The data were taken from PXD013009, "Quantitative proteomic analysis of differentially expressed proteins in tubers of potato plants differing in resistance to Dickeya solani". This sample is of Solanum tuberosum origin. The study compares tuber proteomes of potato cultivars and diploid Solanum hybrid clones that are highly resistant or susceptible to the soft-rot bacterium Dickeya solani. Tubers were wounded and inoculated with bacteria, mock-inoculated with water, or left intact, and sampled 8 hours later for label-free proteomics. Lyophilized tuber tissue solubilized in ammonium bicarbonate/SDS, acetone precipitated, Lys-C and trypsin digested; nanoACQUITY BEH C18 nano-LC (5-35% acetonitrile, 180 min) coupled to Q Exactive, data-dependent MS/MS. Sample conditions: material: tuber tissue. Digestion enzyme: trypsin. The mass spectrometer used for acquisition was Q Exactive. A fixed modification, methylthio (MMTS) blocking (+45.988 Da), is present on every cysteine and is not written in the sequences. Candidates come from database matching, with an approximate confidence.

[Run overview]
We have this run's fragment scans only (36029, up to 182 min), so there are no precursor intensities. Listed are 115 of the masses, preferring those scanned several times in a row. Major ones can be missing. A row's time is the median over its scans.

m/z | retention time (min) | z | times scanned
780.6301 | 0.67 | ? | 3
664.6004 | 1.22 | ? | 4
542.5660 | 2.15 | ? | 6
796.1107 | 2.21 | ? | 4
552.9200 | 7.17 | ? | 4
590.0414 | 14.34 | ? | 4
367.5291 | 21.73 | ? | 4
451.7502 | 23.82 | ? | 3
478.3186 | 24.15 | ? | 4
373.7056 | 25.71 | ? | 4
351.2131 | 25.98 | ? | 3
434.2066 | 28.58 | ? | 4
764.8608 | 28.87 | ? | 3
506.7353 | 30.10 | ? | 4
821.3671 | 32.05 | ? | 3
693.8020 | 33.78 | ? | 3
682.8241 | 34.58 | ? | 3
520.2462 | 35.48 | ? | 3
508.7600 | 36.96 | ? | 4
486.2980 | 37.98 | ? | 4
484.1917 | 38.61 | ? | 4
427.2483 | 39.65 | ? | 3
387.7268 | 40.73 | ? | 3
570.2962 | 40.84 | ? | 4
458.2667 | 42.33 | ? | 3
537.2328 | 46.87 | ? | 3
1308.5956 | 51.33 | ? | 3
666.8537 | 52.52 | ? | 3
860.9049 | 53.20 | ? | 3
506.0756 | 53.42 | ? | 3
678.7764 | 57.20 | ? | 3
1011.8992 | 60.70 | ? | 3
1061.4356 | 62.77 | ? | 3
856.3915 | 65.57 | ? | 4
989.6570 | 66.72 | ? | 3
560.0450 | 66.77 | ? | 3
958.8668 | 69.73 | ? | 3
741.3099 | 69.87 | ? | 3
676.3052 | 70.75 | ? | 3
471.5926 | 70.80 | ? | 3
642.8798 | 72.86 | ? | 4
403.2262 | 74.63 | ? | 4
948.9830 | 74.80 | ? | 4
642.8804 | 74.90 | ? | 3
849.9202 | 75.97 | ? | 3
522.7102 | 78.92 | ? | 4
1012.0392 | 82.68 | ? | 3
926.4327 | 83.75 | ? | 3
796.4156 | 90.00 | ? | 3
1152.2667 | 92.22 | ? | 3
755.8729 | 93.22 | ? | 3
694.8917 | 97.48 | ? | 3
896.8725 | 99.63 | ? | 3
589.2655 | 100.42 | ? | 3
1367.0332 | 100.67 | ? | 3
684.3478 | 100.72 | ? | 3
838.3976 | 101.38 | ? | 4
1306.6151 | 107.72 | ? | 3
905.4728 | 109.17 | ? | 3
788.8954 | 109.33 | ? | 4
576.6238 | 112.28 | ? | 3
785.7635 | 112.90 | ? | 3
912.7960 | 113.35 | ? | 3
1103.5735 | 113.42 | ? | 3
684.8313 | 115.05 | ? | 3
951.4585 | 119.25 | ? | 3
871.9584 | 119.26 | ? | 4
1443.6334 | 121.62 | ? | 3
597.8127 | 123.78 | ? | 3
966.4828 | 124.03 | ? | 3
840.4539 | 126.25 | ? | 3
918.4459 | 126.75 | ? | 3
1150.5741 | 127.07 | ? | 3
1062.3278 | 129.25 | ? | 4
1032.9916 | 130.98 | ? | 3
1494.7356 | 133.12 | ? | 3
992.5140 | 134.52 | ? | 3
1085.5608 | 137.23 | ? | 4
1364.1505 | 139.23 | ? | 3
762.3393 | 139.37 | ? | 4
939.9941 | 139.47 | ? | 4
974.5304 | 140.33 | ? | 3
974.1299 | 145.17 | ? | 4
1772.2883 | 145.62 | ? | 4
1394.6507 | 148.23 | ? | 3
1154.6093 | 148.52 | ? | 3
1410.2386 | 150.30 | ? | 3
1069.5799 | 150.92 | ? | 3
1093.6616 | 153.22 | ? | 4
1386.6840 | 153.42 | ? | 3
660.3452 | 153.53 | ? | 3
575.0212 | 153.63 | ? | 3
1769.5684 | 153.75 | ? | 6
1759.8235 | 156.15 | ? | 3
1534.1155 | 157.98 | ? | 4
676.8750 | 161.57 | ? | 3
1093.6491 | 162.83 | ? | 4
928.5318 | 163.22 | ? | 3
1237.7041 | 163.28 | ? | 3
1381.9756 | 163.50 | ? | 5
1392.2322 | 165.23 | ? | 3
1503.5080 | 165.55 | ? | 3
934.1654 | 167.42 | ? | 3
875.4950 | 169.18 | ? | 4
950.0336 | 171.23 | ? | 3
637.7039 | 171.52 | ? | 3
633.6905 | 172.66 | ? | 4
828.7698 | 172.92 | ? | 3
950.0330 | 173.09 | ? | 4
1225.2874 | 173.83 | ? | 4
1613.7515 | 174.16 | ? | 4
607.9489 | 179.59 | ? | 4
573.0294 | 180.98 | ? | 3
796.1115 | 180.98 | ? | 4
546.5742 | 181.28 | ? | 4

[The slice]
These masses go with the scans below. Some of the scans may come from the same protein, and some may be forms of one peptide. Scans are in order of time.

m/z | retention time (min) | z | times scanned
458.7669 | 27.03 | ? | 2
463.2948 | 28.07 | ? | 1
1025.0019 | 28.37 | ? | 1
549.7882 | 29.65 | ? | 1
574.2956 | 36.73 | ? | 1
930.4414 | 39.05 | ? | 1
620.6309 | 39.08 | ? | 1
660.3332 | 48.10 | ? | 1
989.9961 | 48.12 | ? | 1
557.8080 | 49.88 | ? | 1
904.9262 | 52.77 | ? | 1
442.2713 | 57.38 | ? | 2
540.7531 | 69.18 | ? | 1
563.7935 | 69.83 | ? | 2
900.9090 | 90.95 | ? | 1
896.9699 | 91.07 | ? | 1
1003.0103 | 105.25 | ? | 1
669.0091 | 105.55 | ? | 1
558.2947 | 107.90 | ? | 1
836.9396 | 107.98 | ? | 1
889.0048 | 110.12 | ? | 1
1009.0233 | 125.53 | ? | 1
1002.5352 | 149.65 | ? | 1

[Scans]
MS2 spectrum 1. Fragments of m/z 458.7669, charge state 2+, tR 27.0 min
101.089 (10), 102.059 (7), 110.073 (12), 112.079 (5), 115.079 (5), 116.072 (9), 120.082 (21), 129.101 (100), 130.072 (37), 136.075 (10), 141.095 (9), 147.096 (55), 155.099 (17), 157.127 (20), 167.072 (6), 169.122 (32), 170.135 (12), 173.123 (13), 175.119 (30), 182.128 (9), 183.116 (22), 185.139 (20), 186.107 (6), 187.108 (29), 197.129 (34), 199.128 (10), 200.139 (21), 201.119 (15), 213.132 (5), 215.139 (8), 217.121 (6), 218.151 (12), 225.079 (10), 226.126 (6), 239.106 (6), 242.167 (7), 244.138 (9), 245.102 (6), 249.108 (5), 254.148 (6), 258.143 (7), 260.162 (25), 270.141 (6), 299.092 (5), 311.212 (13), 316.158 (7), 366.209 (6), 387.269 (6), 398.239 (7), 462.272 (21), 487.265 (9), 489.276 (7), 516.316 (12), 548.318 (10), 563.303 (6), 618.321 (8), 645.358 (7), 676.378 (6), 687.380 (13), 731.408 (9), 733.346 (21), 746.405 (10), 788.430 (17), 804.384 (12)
Peaks accounted for: y2 +AK at 218.151, y4 +PF at 462.272, y7 +PAT at 731.408, y7++ at 366.209, y8 +G at 788.430, y1-H2O at 129.101, y2-H2O at 200.139, Imm-F at 120.082
Match: KGPATPFAK 90%
Source protein: Deacetylase (M1CIP4)
Likely also present: LADEINSR [z=2] - y1 at 175.119, y4 at 489.276, y5 at 618.321, y6 at 733.346, y7 at 804.384

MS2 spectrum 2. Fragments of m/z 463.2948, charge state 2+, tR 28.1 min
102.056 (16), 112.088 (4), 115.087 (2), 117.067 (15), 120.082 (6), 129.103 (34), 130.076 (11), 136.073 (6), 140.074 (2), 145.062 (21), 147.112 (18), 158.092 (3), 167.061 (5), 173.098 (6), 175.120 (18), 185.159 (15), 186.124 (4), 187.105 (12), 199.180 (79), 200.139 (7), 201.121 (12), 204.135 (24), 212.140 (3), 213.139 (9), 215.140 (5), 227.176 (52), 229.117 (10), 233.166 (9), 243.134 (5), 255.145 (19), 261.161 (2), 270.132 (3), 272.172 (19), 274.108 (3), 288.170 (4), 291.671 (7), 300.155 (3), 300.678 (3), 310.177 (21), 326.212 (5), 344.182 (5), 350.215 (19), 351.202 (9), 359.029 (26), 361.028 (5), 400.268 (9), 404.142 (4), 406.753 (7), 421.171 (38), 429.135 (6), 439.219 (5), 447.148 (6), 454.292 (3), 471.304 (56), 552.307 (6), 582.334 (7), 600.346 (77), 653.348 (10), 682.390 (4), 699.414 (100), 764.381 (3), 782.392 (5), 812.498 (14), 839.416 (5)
Peaks accounted for: y1 +R at 175.120, y2 +P at 272.172, y3 +K at 400.268, y4 +A at 471.304, y5 +E at 600.346, y5++ at 300.678, y6 +V at 699.414, y6++ at 350.215, y7 +L at 812.498, y7++ at 406.753, b2 +LL at 227.176, y1-NH3 at 158.092, y2-NH3 at 255.145, y5-H2O at 582.334, y5-H2O++ at 291.671, y6-NH3 at 682.390, a2 at 199.180, prec-H2O++ at 454.292, internal-AK at 200.139, internal-VE at 229.117, internal-VEA at 300.155, Imm-E at 102.056, Imm-R-NH3 at 112.088
Match: LLVEAKPR 99%
Source protein: Aldehyde dehydrogenase domain-containing protein (KY290_028890, A0ABQ7UJ70)

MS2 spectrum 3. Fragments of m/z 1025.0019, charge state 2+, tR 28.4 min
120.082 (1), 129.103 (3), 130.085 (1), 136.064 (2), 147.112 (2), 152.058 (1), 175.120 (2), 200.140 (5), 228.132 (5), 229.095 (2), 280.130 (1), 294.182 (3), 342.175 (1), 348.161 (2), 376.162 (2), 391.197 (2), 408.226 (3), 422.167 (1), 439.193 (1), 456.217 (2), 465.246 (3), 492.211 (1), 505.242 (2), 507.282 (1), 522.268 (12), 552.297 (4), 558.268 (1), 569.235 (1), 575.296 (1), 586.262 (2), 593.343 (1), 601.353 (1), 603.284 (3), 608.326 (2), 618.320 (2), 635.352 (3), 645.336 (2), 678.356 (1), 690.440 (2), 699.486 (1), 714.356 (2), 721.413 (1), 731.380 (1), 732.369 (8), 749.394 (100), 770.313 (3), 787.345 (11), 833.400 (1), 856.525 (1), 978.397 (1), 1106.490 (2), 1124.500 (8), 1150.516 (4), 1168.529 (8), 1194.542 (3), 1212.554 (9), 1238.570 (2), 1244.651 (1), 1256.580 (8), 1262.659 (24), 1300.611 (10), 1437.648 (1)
Peaks accounted for: y1 +K at 147.112, y4 +GFG at 408.226, y5 +G at 465.246, y6 +G at 522.268, y8 +GV at 678.356, y9 +A at 749.394, b5 at 342.175, b7 +GG at 456.217, b8 +F at 603.284, b19 at 1300.611, y1-H2O at 129.103, y1-NH3 at 130.085, y4-NH3 at 391.197, y6-NH3 at 505.242, y9-NH3 at 732.369, a8 at 575.296, internal-GGI at 228.132, Imm-F at 120.082
Match: GGGIGGGFGGGAGGGVGAGAGVGGGFGK 90%
Source protein: Glycine-rich cell wall structural protein-like (KY290_028093, A0ABQ7UGW1)

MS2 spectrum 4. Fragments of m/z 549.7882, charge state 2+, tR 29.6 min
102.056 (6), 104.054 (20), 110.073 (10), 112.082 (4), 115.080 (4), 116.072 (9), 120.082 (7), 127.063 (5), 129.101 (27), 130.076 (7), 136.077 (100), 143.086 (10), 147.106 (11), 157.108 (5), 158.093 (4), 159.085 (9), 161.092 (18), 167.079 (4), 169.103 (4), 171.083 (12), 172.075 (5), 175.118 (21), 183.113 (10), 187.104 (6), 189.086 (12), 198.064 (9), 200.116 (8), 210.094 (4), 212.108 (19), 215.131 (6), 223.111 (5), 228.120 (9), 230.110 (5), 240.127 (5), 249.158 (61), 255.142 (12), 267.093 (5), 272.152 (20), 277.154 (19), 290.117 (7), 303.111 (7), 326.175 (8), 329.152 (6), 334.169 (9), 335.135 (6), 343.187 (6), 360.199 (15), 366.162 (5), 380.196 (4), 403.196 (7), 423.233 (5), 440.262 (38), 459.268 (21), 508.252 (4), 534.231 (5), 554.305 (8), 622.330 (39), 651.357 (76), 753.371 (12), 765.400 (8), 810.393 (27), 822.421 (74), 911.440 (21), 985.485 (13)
Peaks accounted for: y1 +R at 175.118, y4 +PAP at 440.262, y5 +N at 554.305, y6 +P at 651.357, y7 +N at 765.400, y8 +G at 822.421, y9 +Y at 985.485, b2 +LY at 277.154, y1-H2O at 157.108, y1-NH3 at 158.093, y2-NH3 at 255.142, y4-NH3 at 423.233, a2 at 249.158, internal-YGN at 335.135, Imm-Y at 136.077
Match: LYGNPNPAPR 99%
Source protein: RRM domain-containing protein (KY290_005642, A0ABQ7WER1)

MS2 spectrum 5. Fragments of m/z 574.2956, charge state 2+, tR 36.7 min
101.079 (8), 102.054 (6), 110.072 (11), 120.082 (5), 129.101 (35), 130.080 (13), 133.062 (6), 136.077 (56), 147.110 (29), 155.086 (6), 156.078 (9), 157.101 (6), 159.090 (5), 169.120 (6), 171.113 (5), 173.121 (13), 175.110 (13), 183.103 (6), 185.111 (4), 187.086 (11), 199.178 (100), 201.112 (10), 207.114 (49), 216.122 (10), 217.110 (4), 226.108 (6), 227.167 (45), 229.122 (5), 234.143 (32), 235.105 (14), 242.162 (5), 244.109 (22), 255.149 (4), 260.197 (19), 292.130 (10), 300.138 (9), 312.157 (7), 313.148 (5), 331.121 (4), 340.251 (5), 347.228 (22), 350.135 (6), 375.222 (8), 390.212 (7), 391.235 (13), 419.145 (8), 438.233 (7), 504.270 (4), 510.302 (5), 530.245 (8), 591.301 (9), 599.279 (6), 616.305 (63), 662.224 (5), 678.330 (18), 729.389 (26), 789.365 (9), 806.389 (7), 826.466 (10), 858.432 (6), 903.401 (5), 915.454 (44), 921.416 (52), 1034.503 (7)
Peaks accounted for: y1 +K at 147.110, y2 +L at 260.197, y3 +D at 375.222, y4 +E at 504.270, y5 +S at 591.301, y6 +S at 678.330, y7 +Q at 806.389, y8 +D at 921.416, y9 +I at 1034.503, y1-H2O at 129.101, y7-NH3 at 789.365, y8-H2O at 903.401, a2 at 199.178, Imm-E at 102.054
Match: LIDQSSEDLK 99%
Source protein: Maltose transporter (KY290_022001, A0ABQ7V356)

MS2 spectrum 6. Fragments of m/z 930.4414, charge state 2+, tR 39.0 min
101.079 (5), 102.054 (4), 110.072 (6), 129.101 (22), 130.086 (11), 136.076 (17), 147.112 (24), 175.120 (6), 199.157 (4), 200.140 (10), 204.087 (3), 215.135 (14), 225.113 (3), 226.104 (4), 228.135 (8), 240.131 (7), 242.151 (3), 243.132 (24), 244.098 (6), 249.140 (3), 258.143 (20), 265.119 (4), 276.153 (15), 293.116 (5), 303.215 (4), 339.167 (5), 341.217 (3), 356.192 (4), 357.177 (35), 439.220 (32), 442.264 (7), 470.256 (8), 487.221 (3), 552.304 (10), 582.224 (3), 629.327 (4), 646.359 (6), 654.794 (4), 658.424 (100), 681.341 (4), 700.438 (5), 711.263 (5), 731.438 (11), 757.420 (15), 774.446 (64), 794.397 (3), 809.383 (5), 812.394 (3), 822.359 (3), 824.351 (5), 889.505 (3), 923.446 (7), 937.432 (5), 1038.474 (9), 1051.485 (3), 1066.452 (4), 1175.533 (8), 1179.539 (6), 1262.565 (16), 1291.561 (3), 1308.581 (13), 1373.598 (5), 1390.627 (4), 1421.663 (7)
Peaks accounted for: y1 +K at 147.112, y2 +E at 276.153, y3 +Y at 439.220, y4 +I at 552.304, y5 +E at 681.341, y7 +NQ at 923.446, y8 +D at 1038.474, y9 +H at 1175.533, y10 +S at 1262.565, y11 +Q at 1390.627, y13++ +NL at 809.383, b2 +IE at 243.132, b3 +N at 357.177, b4 +L at 470.256, b8 at 937.432, b9 +N at 1051.485, b10 +Q at 1179.539, b11 +E at 1308.581, b11++ at 654.794, b12 +I at 1421.663, y1-H2O at 129.101, y1-NH3 at 130.086, y2-H2O at 258.143, y11-NH3 at 1373.598, b3-H2O at 339.167, b11-NH3 at 1291.561, a2 at 215.135, a4 at 442.264, internal-NL-CO at 200.140, internal-NL at 228.135, internal-LQ at 242.151, internal-NLQ at 356.192, Imm-E at 102.054, Imm-H at 110.072, Imm-Y at 136.076
Match: IENLQSHDNQEIYEK 99%
Source protein: Importin subunit alpha (KY290_026121, A0ABQ7UVJ3)

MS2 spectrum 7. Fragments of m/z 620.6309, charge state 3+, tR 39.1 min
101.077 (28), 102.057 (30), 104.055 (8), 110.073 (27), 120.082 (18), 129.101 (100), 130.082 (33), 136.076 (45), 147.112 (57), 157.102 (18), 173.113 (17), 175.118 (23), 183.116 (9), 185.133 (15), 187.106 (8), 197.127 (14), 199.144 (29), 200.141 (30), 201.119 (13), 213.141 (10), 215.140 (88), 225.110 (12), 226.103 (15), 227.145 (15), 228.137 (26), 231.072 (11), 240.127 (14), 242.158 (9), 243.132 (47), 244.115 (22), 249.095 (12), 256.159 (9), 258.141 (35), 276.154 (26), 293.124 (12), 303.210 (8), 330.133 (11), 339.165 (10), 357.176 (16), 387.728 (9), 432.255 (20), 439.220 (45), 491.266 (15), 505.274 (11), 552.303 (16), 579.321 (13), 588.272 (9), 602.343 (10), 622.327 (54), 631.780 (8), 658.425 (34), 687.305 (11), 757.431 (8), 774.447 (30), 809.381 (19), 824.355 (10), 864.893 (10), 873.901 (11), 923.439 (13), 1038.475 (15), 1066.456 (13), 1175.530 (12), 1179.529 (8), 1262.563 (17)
Same neutral mass as scan 6, in a different charge state and at about the same time. The peaks in common include that scan's y2, y3, y4, y7, y8, y9, y10 and y13++.
Peaks accounted for: y1 +K at 147.112, y2 +E at 276.154, y3 +Y at 439.220, y4 +I at 552.303, y7 +NQE at 923.439, y8 +D at 1038.475, y9 +H at 1175.530, y9++ at 588.272, y10 +S at 1262.563, y10++ at 631.780, y13++ +NLQ at 809.381, y14++ +E at 873.901, b2 +IE at 243.132, b3 +N at 357.176, b10 at 1179.529, y1-H2O at 129.101, y2-H2O at 258.141, y11-NH3++ at 687.305, y14-H2O++ at 864.893, b3-H2O at 339.165, a2 at 215.140, Imm-H at 110.073, Imm-Y at 136.076
Match: IENLQSHDNQEIYEK 99%
Source protein: Importin subunit alpha (KY290_026121, A0ABQ7UVJ3)

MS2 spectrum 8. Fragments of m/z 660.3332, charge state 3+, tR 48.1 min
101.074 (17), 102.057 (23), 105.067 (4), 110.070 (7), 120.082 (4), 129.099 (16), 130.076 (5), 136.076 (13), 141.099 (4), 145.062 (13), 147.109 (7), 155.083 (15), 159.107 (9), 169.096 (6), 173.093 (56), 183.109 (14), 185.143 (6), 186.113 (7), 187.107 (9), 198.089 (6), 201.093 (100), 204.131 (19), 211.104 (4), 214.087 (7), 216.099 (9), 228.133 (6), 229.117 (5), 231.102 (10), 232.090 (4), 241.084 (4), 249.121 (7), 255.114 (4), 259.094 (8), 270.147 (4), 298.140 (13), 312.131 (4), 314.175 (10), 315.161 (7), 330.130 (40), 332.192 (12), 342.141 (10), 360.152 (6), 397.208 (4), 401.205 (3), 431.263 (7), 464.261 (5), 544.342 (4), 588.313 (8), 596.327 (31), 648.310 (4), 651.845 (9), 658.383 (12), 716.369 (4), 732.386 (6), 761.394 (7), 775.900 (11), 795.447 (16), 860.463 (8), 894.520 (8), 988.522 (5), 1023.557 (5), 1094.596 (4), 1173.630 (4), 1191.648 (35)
Peaks accounted for: y2 +GK at 204.131, y3 +Q at 332.192, y4 +V at 431.263, y5 +L at 544.342, y6 +N at 658.383, y7 +H at 795.447, y8 +V at 894.520, y9 +E at 1023.557, y10 +A at 1094.596, y11 +P at 1191.648, y11++ at 596.327, y14++ +GSQ at 732.386, y15++ +S at 775.900, b3 +AEE at 330.130, y2-NH3 at 187.107, y3-NH3 at 315.161, y11-H2O at 1173.630, y12-NH3++ at 651.845, a2 at 173.093, internal-SG at 145.062, internal-PA at 169.096, internal-SQ-H2O at 198.089, internal-SQ at 216.099, internal-NL at 228.133, internal-EV at 229.117, internal-EE-H2O at 241.084, internal-EE at 259.094, internal-PAE at 298.140, internal-SGSQ at 360.152, internal-PAEV at 397.208, internal-VHNL at 464.261, internal-PAEVHN at 648.310, Imm-H at 110.070
Match: AEEVSGSQPAEVHNLVQGK 99%
Source protein: Aldehyde dehydrogenase domain-containing protein (KY290_028890, A0ABQ7UJ70)

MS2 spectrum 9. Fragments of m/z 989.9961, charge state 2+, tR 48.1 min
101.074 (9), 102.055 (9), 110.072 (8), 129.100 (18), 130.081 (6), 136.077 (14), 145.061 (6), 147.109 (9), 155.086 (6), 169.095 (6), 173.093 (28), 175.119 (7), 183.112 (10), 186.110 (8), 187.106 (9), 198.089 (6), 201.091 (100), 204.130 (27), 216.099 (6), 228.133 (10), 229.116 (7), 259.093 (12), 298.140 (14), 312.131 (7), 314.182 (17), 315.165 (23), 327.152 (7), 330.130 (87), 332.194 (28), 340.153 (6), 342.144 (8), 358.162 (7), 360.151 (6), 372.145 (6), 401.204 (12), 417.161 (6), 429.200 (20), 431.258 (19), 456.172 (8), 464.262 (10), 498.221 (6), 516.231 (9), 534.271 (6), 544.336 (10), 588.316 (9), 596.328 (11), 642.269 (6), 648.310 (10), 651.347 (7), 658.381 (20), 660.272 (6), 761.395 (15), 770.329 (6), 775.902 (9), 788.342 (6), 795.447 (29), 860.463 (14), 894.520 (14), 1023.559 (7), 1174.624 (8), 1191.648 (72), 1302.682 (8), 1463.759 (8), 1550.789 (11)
Same neutral mass as scan 8, in a different charge state and at about the same time. Shared peaks include scan 8's y4, y6, y7, y8, y9, y11, y11++ and y15++.
Peaks accounted for: y3 +QGK at 332.194, y4 +V at 431.258, y6 +NL at 658.381, y7 +H at 795.447, y8 +V at 894.520, y9 +E at 1023.559, y11 +PA at 1191.648, y11++ at 596.328, y14 +GSQ at 1463.759, y15 +S at 1550.789, y15++ at 775.902, b3 +AEE at 330.130, b4 +V at 429.200, b5 +S at 516.231, b8 +GSQ at 788.342, y2-NH3 at 187.106, y3-H2O at 314.182, y3-NH3 at 315.165, y11-NH3 at 1174.624, y12-NH3 at 1302.682, y12-H2O++ at 651.347, b5-H2O at 498.221, b7-H2O at 642.269, b8-H2O at 770.329, a2 at 173.093, a4 at 401.204, internal-SG at 145.061, internal-PA at 169.095, internal-SQ-H2O at 198.089, internal-SQ at 216.099, internal-NL at 228.133, internal-EV at 229.116, internal-EE at 259.093, internal-PAE at 298.140, internal-EEV at 358.162, internal-SGSQ at 360.151, internal-VHNL at 464.262, internal-PAEVH at 534.271, internal-PAEVHN at 648.310, Imm-E at 102.055, Imm-H at 110.072
Match: AEEVSGSQPAEVHNLVQGK 99%
Source protein: Aldehyde dehydrogenase domain-containing protein (KY290_028890, A0ABQ7UJ70)

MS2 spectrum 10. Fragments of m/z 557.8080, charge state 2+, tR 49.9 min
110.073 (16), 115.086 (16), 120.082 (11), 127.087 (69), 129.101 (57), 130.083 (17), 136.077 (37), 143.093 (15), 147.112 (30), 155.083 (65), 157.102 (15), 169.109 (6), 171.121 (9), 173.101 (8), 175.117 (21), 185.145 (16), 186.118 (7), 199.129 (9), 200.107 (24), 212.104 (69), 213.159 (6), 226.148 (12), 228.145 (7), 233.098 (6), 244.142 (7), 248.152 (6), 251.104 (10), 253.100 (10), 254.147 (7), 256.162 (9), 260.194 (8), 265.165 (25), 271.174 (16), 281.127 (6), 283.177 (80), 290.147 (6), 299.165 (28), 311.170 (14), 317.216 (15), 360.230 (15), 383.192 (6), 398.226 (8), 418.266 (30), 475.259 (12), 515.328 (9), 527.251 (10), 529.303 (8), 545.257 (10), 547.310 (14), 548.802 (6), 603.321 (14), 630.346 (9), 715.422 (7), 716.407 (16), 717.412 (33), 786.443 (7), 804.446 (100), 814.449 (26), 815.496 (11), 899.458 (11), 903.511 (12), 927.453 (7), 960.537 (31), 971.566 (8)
Peaks accounted for: y1 +K at 147.112, y2 +I at 260.194, y3 +G at 317.216, y4 +T at 418.266, y5 +E at 547.310, y7 +GI at 717.412, y8 +S at 804.446, y9 +V at 903.511, y10 +G at 960.537, y11++ +P at 529.303, b2 +GP at 155.083, b3 +G at 212.104, b4 +V at 311.170, y1-H2O at 129.101, y8-H2O at 786.443, a2 at 127.087, a4 at 283.177, prec-H2O++ at 548.802
Match: GPGVSGIETGIK 99%
Source protein: RRM domain-containing protein (KY290_005642, A0ABQ7WER1)

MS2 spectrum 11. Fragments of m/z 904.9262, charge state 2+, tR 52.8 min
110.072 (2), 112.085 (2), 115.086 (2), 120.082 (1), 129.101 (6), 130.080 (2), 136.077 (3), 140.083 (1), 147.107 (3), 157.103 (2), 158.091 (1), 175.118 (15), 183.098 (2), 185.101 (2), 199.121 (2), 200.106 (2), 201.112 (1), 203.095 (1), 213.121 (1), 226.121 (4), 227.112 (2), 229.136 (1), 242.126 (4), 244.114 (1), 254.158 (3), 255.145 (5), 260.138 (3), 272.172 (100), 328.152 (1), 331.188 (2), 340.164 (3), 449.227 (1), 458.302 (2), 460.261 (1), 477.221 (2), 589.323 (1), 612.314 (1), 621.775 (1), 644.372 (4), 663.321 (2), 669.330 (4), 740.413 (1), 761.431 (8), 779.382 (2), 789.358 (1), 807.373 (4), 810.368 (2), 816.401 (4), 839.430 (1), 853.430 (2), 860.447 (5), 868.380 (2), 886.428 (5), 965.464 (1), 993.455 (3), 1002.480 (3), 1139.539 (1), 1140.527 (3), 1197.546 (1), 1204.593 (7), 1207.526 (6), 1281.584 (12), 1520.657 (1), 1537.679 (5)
Peaks accounted for: y1 +R at 175.118, y2 +P at 272.172, y6 at 612.314, y7 +G at 669.330, y8 +F at 816.401, y9 +W at 1002.480, y10 +H at 1139.539, b8 at 807.373, b9 +W at 993.455, b10 +F at 1140.527, b11 +G at 1197.546, b15 at 1537.679, y1-NH3 at 158.091, y2-NH3 at 255.145, b8-H2O at 789.358, b15-NH3 at 1520.657, a8 at 779.382, a9 at 965.464, internal-PQ at 226.121, internal-PQN at 340.164, internal-PQNH at 477.221, internal-PQNHWF at 810.368, Imm-H at 110.072, Imm-F at 120.082
Match: TTGAPQNHWFGPAGDPR 90%
Source protein: Aldehyde dehydrogenase domain-containing protein (KY290_028890, A0ABQ7UJ70)

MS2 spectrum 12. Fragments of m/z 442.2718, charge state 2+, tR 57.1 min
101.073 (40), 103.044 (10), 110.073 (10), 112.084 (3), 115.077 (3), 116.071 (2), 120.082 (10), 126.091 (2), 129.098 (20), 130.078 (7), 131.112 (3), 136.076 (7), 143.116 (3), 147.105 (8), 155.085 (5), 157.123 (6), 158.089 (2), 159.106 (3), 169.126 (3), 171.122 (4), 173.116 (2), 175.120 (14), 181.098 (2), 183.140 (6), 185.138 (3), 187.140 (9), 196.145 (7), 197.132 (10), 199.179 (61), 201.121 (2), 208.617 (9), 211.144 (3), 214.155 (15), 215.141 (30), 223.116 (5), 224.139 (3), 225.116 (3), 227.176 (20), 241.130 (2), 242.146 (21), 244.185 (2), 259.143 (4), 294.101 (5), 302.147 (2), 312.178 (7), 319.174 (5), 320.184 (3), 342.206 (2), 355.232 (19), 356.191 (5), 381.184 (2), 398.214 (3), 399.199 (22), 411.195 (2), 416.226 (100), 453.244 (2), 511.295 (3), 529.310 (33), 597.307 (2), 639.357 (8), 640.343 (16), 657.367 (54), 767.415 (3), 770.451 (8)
Peaks accounted for: y1 +R at 175.120, y3 +GS at 319.174, y4 +P at 416.226, y4++ at 208.617, y5 +I at 529.310, y6 +Q at 657.367, y7 +L at 770.451, b2 +LL at 227.176, b3 +Q at 355.232, y3-NH3 at 302.147, y4-H2O at 398.214, y4-NH3 at 399.199, y5-H2O at 511.295, y6-H2O at 639.357, y6-NH3 at 640.343, y6-H2O++ at 320.184, a2 at 199.179, internal-IP at 211.144
Match: LLQIPGSR 99%
Source protein: Aldehyde dehydrogenase domain-containing protein (KY290_028890, A0ABQ7UJ70)

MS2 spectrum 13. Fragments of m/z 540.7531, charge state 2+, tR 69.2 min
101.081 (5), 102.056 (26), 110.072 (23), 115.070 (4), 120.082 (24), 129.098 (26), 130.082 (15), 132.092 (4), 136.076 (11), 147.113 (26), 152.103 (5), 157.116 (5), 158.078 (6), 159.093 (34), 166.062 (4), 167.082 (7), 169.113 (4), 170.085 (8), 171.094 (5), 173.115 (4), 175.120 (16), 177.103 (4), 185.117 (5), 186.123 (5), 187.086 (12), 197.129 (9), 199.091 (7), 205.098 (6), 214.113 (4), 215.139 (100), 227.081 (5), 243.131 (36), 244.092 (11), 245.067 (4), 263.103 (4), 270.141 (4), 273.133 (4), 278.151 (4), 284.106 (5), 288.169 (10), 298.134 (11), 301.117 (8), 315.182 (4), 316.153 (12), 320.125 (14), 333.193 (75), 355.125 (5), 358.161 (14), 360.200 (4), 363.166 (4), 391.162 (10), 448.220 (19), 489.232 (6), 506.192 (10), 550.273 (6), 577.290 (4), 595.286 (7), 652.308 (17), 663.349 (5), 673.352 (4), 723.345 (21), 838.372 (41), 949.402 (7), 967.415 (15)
Peaks accounted for: y1 +K at 147.113, y2 +W at 333.193, y3 +D at 448.220, y4 +F at 595.286, y5 +G at 652.308, y6 +A at 723.345, y7 +D at 838.372, y8 +E at 967.415, b2 +LE at 243.131, b3 +D at 358.161, y2-H2O at 315.182, y8-H2O at 949.402, a2 at 215.139, internal-GF-CO at 177.103, internal-GF at 205.098, internal-DAG at 244.092, internal-FD at 263.103, internal-GFD at 320.125, internal-DAGF at 391.162, Imm-E at 102.056, Imm-F at 120.082, Imm-W at 159.093
Match: LEDAGFDWK 99%
Source protein: Aldehyde dehydrogenase domain-containing protein (KY290_028890, A0ABQ7UJ70)

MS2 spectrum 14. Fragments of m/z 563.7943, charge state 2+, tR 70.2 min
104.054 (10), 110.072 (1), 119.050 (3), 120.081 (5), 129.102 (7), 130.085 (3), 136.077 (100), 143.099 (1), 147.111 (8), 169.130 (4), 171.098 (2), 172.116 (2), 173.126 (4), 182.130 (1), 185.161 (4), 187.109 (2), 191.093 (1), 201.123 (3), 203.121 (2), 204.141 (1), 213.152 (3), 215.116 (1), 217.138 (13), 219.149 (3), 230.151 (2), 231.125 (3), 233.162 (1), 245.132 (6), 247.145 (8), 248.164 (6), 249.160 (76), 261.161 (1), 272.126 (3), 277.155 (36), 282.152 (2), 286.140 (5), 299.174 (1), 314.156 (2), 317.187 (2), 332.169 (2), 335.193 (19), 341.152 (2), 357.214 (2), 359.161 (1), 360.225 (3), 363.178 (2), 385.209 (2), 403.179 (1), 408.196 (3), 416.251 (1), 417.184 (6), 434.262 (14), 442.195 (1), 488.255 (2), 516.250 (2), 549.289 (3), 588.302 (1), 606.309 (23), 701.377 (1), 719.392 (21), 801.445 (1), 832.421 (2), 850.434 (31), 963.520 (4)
Peaks accounted for: y1 +K at 147.111, y2 +T at 248.164, y3 +S at 335.193, y4 +V at 434.262, y5 +D at 549.289, y6 +G at 606.309, y7 +L at 719.392, y8 +M at 850.434, y9 +L at 963.520, b2 +YL at 277.155, b3 +M at 408.196, y1-H2O at 129.102, y1-NH3 at 130.085, y2-H2O at 230.151, y4-H2O at 416.251, y6-H2O at 588.302, y7-H2O at 701.377, y8-H2O at 832.421, a2 at 249.160, internal-VS at 187.109, internal-LM-CO at 217.138, internal-LM at 245.132, internal-GDV at 272.126, internal-LGD at 286.140, internal-LGDV at 385.209, internal-MLGD at 417.184, Imm-M at 104.054, Imm-Y at 136.077
Match: YLMLGDVSTK 99%
Source protein: Aldehyde dehydrogenase domain-containing protein (KY290_028890, A0ABQ7UJ70)

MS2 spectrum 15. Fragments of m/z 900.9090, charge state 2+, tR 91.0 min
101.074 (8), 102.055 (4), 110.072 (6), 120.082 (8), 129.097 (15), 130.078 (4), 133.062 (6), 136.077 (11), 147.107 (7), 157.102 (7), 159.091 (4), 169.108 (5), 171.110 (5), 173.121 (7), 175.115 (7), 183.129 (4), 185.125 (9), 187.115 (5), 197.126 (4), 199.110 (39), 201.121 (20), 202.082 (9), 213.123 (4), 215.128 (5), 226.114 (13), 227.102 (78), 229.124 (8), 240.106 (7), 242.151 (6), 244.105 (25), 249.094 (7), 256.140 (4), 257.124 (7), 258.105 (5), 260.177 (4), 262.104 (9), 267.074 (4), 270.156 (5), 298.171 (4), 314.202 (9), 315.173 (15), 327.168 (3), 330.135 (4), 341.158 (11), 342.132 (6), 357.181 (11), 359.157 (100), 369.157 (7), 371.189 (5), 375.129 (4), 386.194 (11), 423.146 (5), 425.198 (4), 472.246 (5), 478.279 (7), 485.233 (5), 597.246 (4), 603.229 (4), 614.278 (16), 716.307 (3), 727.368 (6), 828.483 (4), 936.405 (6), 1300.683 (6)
Peaks accounted for: y1 +N at 133.062, y2 +E at 262.104, y3 +P at 359.157, y4 +I at 472.246, b3 +DLQ at 357.181, b4 +Q at 485.233, b5 +E at 614.278, b6 +I at 727.368, y3-NH3 at 342.132, b5-NH3 at 597.246, a2 at 201.121, Imm-E at 102.055
Match: DLQQEISDGDVEIPEN 99%
Source protein: 60S ribosomal protein L12 (KY290_008534, A0ABQ7W8R6)

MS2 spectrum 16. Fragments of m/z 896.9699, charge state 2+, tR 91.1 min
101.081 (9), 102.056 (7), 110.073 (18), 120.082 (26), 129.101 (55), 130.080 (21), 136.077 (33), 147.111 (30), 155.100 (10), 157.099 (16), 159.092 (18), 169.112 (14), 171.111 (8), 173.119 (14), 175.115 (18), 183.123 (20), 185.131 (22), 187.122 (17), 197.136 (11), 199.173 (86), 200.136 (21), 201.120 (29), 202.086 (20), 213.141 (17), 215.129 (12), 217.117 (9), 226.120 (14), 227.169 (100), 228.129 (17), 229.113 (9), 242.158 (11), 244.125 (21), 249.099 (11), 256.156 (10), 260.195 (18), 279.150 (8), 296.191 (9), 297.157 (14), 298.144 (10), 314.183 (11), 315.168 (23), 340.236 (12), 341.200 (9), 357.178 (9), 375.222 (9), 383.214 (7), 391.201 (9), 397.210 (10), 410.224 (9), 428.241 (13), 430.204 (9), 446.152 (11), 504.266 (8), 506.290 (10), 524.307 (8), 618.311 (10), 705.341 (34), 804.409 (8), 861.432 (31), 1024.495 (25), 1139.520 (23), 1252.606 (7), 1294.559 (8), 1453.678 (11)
Peaks accounted for: y1 +K at 147.111, y2 +I at 260.195, y3 +D at 375.222, y4 +E at 504.266, y5 +N at 618.311, y6 +S at 705.341, y7 +V at 804.409, y8 +G at 861.432, y9 +Y at 1024.495, y10 +D at 1139.520, y11 +L at 1252.606, y13 +SN at 1453.678, y1-H2O at 129.101, b5-NH3 at 524.307, internal-ISN-H2O at 297.157, internal-ISN at 315.168, internal-SNED at 446.152, Imm-E at 102.056, Imm-Y at 136.077
Match: LLISNLDYGVSNEDIK 99%
Source protein: RRM domain-containing protein (KY290_005642, A0ABQ7WER1)

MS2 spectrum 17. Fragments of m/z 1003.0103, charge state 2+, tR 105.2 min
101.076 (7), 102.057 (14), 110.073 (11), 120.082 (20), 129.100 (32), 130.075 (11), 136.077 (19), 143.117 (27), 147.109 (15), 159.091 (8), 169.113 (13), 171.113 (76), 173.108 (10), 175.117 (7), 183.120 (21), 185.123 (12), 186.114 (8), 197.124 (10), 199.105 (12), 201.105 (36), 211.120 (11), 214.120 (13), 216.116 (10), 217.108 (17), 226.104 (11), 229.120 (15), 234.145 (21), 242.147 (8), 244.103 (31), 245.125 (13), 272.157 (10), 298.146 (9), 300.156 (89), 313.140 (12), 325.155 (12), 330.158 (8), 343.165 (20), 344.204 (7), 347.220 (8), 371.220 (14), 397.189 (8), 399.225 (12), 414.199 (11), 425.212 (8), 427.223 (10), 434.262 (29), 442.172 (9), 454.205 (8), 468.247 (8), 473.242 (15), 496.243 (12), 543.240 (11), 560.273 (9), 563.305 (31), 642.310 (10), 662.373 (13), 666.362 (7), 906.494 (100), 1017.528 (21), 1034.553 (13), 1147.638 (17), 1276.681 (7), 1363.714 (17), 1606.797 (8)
Peaks accounted for: y2 +SK at 234.145, y4 +SL at 434.262, y5 +E at 563.305, y6 +V at 662.373, y8 +PF at 906.494, y9 +Q at 1034.553, y10 +L at 1147.638, y11 +E at 1276.681, y12 +S at 1363.714, y14 +NE at 1606.797, b2 +VA at 171.113, b3 +E at 300.156, b4 +V at 399.225, b6 +NE at 642.310, y9-NH3 at 1017.528, b5-NH3 at 496.243, a2 at 143.117, a3 at 272.157, internal-VN at 214.120, internal-EV at 229.120, internal-AEVN at 414.199, internal-ELQP at 468.247, internal-PFVE at 473.242, internal-PFVES at 560.273, Imm-E at 102.057, Imm-F at 120.082
Match: VAEVNESELQPFVESLSK 99%
Source protein: Aldehyde dehydrogenase domain-containing protein (KY290_028890, A0ABQ7UJ70)

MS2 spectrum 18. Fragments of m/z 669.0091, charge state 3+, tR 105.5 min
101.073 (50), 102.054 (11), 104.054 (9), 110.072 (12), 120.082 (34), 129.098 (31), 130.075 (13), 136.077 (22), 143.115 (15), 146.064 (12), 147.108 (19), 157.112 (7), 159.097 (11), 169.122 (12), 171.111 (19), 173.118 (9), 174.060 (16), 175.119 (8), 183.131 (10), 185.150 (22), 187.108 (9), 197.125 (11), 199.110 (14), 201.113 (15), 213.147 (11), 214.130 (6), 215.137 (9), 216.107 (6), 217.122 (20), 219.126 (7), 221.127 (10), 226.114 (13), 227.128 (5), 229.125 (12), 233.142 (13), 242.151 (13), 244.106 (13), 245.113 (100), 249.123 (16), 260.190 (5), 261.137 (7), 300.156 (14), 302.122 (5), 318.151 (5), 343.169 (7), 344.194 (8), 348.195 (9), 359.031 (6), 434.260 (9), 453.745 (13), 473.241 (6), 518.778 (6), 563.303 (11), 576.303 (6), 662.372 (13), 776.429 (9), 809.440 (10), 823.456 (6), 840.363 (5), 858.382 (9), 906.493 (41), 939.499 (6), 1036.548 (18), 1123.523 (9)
Same neutral mass as scan 17, in a different charge state and at about the same time. The peaks in common include that scan's b2, b3, y4, y5, y6 and y8.
Peaks accounted for: y4 at 434.260, y5 +E at 563.303, y6 +V at 662.372, y7 +F at 809.440, y8 +P at 906.493, y8++ at 453.745, b2 +VA at 171.111, b3 +E at 300.156, b8 at 858.382, a2 at 143.115, internal-PFV at 344.194, internal-PFVE at 473.241, Imm-E at 102.054, Imm-F at 120.082
Match: VAEVNESELQPFVESLSK 90%
Source protein: Aldehyde dehydrogenase domain-containing protein (KY290_028890, A0ABQ7UJ70)

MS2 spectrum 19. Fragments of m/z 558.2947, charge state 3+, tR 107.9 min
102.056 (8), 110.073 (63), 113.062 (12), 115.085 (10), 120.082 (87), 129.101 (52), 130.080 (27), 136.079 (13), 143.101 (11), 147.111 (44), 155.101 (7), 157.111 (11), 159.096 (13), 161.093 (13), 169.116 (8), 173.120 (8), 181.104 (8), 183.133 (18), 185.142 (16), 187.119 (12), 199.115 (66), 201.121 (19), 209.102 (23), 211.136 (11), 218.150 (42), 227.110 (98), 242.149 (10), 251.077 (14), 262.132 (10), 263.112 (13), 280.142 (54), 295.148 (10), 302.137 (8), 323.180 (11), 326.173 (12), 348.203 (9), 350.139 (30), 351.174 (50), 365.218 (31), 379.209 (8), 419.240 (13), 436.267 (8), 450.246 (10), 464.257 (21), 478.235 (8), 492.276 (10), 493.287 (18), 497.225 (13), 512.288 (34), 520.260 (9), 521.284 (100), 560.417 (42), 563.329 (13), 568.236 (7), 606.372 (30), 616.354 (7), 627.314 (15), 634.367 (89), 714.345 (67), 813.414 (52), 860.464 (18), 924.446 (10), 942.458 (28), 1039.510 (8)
Peaks accounted for: y1 +K at 147.111, y2 +A at 218.150, y3 +F at 365.218, y4 +F at 512.288, y5 +D at 627.314, y6 +S at 714.345, y7 +V at 813.414, y8 +E at 942.458, y9 +P at 1039.510, y9++ at 520.260, b3 +AAH at 280.142, b4 +A at 351.174, b5 +L at 464.257, b6 +G at 521.284, b7 +L at 634.367, b9 +PE at 860.464, y1-H2O at 129.101, y2-NH3 at 201.121, y8-H2O at 924.446, b3-H2O at 262.132, b7-H2O at 616.354, a2 at 115.085, a4 at 323.180, a5 at 436.267, a6 at 493.287, a7 at 606.372, internal-AH at 209.102, internal-ALG at 242.149, internal-VSD at 302.137, internal-PEV at 326.173, internal-HALG at 379.209, Imm-E at 102.056, Imm-H at 110.073, Imm-F at 120.082
Match: AAHALGLPEVSDFFAK 99%
Source protein: Aldehyde dehydrogenase domain-containing protein (KY290_028890, A0ABQ7UJ70)

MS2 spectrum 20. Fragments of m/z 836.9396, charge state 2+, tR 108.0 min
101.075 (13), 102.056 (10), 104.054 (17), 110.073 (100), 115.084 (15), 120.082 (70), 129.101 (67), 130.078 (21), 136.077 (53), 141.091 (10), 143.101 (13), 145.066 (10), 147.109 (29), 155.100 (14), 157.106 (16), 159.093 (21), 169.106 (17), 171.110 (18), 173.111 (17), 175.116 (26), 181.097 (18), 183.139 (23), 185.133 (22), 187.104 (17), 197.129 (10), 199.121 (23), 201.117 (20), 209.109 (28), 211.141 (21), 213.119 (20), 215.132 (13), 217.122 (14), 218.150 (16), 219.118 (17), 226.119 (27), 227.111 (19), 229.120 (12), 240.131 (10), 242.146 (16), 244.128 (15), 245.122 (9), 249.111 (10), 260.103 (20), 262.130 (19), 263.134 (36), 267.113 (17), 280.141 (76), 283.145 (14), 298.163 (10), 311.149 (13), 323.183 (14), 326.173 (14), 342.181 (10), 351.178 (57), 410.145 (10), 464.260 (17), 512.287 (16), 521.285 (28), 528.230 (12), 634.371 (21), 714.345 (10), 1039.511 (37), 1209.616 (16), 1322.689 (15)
Same neutral mass as scan 19, at another charge and at about the same time. The peaks in common include that scan's b4, b5, b6, b7, y2, y4, y6 and y9.
Peaks accounted for: y2 +AK at 218.150, y4 +FF at 512.287, y6 +SD at 714.345, y9 +PEV at 1039.511, y11 +GL at 1209.616, y12 +L at 1322.689, b3 +AAH at 280.141, b4 +A at 351.178, b5 +L at 464.260, b6 +G at 521.285, b7 +L at 634.371, y1-H2O at 129.101, b3-H2O at 262.130, a4 at 323.183, internal-PEV at 326.173, internal-PEVSD at 528.230, Imm-E at 102.056, Imm-H at 110.073, Imm-F at 120.082
Match: AAHALGLPEVSDFFAK 99%
Source protein: Aldehyde dehydrogenase domain-containing protein (KY290_028890, A0ABQ7UJ70)

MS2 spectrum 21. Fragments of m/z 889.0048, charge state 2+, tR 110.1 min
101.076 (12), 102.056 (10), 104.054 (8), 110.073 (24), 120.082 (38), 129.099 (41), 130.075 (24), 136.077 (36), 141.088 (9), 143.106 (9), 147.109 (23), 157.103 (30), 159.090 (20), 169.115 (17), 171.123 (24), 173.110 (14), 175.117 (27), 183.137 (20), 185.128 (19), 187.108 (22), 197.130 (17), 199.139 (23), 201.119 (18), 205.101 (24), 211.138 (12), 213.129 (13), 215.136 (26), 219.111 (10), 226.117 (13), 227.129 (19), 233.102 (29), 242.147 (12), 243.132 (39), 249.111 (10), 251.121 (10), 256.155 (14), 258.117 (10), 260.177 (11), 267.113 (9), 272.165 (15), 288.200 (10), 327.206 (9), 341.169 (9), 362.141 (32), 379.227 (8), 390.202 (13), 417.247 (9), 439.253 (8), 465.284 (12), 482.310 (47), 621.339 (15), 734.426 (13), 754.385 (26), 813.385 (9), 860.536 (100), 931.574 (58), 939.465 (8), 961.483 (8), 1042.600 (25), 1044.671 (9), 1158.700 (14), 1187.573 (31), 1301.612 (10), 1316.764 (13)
Peaks accounted for: y1 +R at 175.117, y2 +I at 288.200, y4 +PP at 482.310, y8 at 860.536, y9 +A at 931.574, y10 +I at 1044.671, y11 +N at 1158.700, y13 +GT at 1316.764, b2 +IE at 243.132, b3 +F at 390.202, y4-NH3 at 465.284, a2 at 215.136, Imm-E at 102.056, Imm-F at 120.082
Match: IEFAGTNIAPPALPPIR 99%
Source protein: RRM domain-containing protein (KY290_005642, A0ABQ7WER1)
Likely also present: TMEINPENAIMDELR [z=2] - y3 at 417.247, y8 at 961.483, y10 at 1187.573, y11 at 1301.612

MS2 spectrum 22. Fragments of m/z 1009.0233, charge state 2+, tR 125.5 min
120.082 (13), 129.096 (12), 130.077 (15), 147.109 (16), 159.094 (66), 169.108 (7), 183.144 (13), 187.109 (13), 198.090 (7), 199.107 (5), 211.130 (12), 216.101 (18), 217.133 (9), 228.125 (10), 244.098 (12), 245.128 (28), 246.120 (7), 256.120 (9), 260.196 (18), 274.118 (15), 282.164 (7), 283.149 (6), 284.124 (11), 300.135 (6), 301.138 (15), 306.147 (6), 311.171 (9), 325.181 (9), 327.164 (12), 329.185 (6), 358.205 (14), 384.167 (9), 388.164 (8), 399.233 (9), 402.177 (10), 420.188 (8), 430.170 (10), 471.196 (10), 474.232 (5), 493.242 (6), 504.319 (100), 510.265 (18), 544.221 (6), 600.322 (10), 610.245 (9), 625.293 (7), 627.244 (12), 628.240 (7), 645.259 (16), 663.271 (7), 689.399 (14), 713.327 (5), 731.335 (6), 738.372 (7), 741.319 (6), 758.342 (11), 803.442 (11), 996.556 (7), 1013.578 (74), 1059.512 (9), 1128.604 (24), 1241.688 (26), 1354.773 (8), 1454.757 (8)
Peaks accounted for: y2 +IK at 260.196, y4 +PF at 504.319, y6 +GQ at 689.399, y7 +N at 803.442, y9 +PL at 1013.578, y10 +D at 1128.604, y11 +L at 1241.688, y12 +I at 1354.773, b6 at 663.271, y9-NH3 at 996.556, b4-H2O at 430.170, b6-H2O at 645.259, b7-H2O at 758.342, internal-PF-CO at 217.133, internal-PF at 245.128, internal-SW at 274.118, internal-NTI-H2O at 311.171, internal-NTI at 329.185, internal-WNT-H2O at 384.167, internal-SWN at 388.164, internal-WNT at 402.177, internal-PLNGQ at 510.265, Imm-F at 120.082, Imm-W at 159.094
Match: SSSWNTILDPLNGQPFIK 90%
Source protein: Aldehyde dehydrogenase domain-containing protein (KY290_028890, A0ABQ7UJ70)

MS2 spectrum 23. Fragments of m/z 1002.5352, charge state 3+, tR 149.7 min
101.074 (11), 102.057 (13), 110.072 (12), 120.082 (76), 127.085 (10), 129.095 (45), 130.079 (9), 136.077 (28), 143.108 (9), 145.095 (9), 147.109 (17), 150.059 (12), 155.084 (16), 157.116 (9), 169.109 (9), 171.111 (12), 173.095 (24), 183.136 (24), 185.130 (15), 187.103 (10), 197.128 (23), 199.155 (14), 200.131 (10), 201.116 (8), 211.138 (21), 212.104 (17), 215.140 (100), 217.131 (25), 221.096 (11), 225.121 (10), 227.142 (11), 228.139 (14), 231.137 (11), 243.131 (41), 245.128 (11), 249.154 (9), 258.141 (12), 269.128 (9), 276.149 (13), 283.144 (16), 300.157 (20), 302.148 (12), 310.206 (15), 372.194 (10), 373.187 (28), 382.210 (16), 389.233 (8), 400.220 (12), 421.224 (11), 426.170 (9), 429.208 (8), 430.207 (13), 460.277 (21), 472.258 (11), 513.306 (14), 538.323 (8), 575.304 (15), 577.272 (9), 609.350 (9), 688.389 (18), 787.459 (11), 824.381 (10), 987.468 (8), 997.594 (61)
Peaks accounted for: y4 at 460.277, y5 +D at 575.304, y6 +L at 688.389, y7 +V at 787.459, y9 +PL at 997.594, b2 +EI at 243.131, b2-H2O at 225.121, b3-H2O at 372.194, a1 at 102.057, a2 at 215.140, internal-LDA at 300.157, internal-FGP at 302.148, internal-PFQ at 373.187, internal-GPFQ at 430.207, internal-PFQV at 472.258, internal-PLVLD at 538.323, Imm-F at 120.082, Imm-Y at 136.077
Match: EIFGPFQVVTEYKDNQLPLVLDALEK 90%
Source protein: Aldehyde dehydrogenase domain-containing protein (KY290_028890, A0ABQ7UJ70)

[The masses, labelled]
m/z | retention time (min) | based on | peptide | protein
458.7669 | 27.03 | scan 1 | KGPATPFAK | Deacetylase (M1CIP4)
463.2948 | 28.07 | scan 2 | LLVEAKPR | Aldehyde dehydrogenase domain-containing protein (A0ABQ7UJ70)
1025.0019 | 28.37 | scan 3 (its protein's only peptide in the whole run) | GGGIGGGFGGGAGGGVGAGAGVGGGFGK | Glycine-rich cell wall structural protein-like (A0ABQ7UGW1) (rests on one peptide)
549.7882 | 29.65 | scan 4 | LYGNPNPAPR | RRM domain-containing protein (A0ABQ7WER1)
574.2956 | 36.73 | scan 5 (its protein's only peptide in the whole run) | LIDQSSEDLK | Maltose transporter (A0ABQ7V356) (rests on one peptide)
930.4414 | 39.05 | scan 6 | IENLQSHDNQEIYEK | Importin subunit alpha (A0ABQ7UVJ3)
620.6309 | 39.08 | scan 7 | IENLQSHDNQEIYEK | Importin subunit alpha (A0ABQ7UVJ3)
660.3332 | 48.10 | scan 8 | AEEVSGSQPAEVHNLVQGK | Aldehyde dehydrogenase domain-containing protein (A0ABQ7UJ70)
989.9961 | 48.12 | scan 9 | AEEVSGSQPAEVHNLVQGK | Aldehyde dehydrogenase domain-containing protein (A0ABQ7UJ70)
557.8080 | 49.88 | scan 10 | GPGVSGIETGIK | RRM domain-containing protein (A0ABQ7WER1)
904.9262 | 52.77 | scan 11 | TTGAPQNHWFGPAGDPR | Aldehyde dehydrogenase domain-containing protein (A0ABQ7UJ70)
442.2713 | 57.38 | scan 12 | LLQIPGSR | Aldehyde dehydrogenase domain-containing protein (A0ABQ7UJ70)
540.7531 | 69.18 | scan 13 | LEDAGFDWK | Aldehyde dehydrogenase domain-containing protein (A0ABQ7UJ70)
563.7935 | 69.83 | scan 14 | YLMLGDVSTK | Aldehyde dehydrogenase domain-containing protein (A0ABQ7UJ70)
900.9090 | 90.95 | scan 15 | DLQQEISDGDVEIPEN | 60S ribosomal protein L12 (A0ABQ7W8R6)
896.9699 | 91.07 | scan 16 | LLISNLDYGVSNEDIK | RRM domain-containing protein (A0ABQ7WER1)
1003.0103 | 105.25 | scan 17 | VAEVNESELQPFVESLSK | Aldehyde dehydrogenase domain-containing protein (A0ABQ7UJ70)
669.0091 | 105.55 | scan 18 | VAEVNESELQPFVESLSK | Aldehyde dehydrogenase domain-containing protein (A0ABQ7UJ70)
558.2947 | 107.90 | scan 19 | AAHALGLPEVSDFFAK | Aldehyde dehydrogenase domain-containing protein (A0ABQ7UJ70)
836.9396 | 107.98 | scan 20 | AAHALGLPEVSDFFAK | Aldehyde dehydrogenase domain-containing protein (A0ABQ7UJ70)
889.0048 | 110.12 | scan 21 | IEFAGTNIAPPALPPIR | RRM domain-containing protein (A0ABQ7WER1)
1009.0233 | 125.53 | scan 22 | SSSWNTILDPLNGQPFIK | Aldehyde dehydrogenase domain-containing protein (A0ABQ7UJ70)
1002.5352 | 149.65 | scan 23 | EIFGPFQVVTEYKDNQLPLVLDALEK | Aldehyde dehydrogenase domain-containing protein (A0ABQ7UJ70)

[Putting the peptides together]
- Scans 2, 8, 9, 11, 12, 13, 14, 17, 18, 19, 20, 22 and 23: 10 peptides of Aldehyde dehydrogenase domain-containing protein (KY290_028890, A0ABQ7UJ70). These scans cover residues 42-60, 64-99, 115-140, 269-276, 300-308, 389-396, 440-465 and 502-518 of its 555 residues.
- Scans 4, 10, 16 and 21: 4 peptides of RRM domain-containing protein (KY290_005642, A0ABQ7WER1). These scans cover residues 83-110, 165-181 and 184-193 of its 246 residues.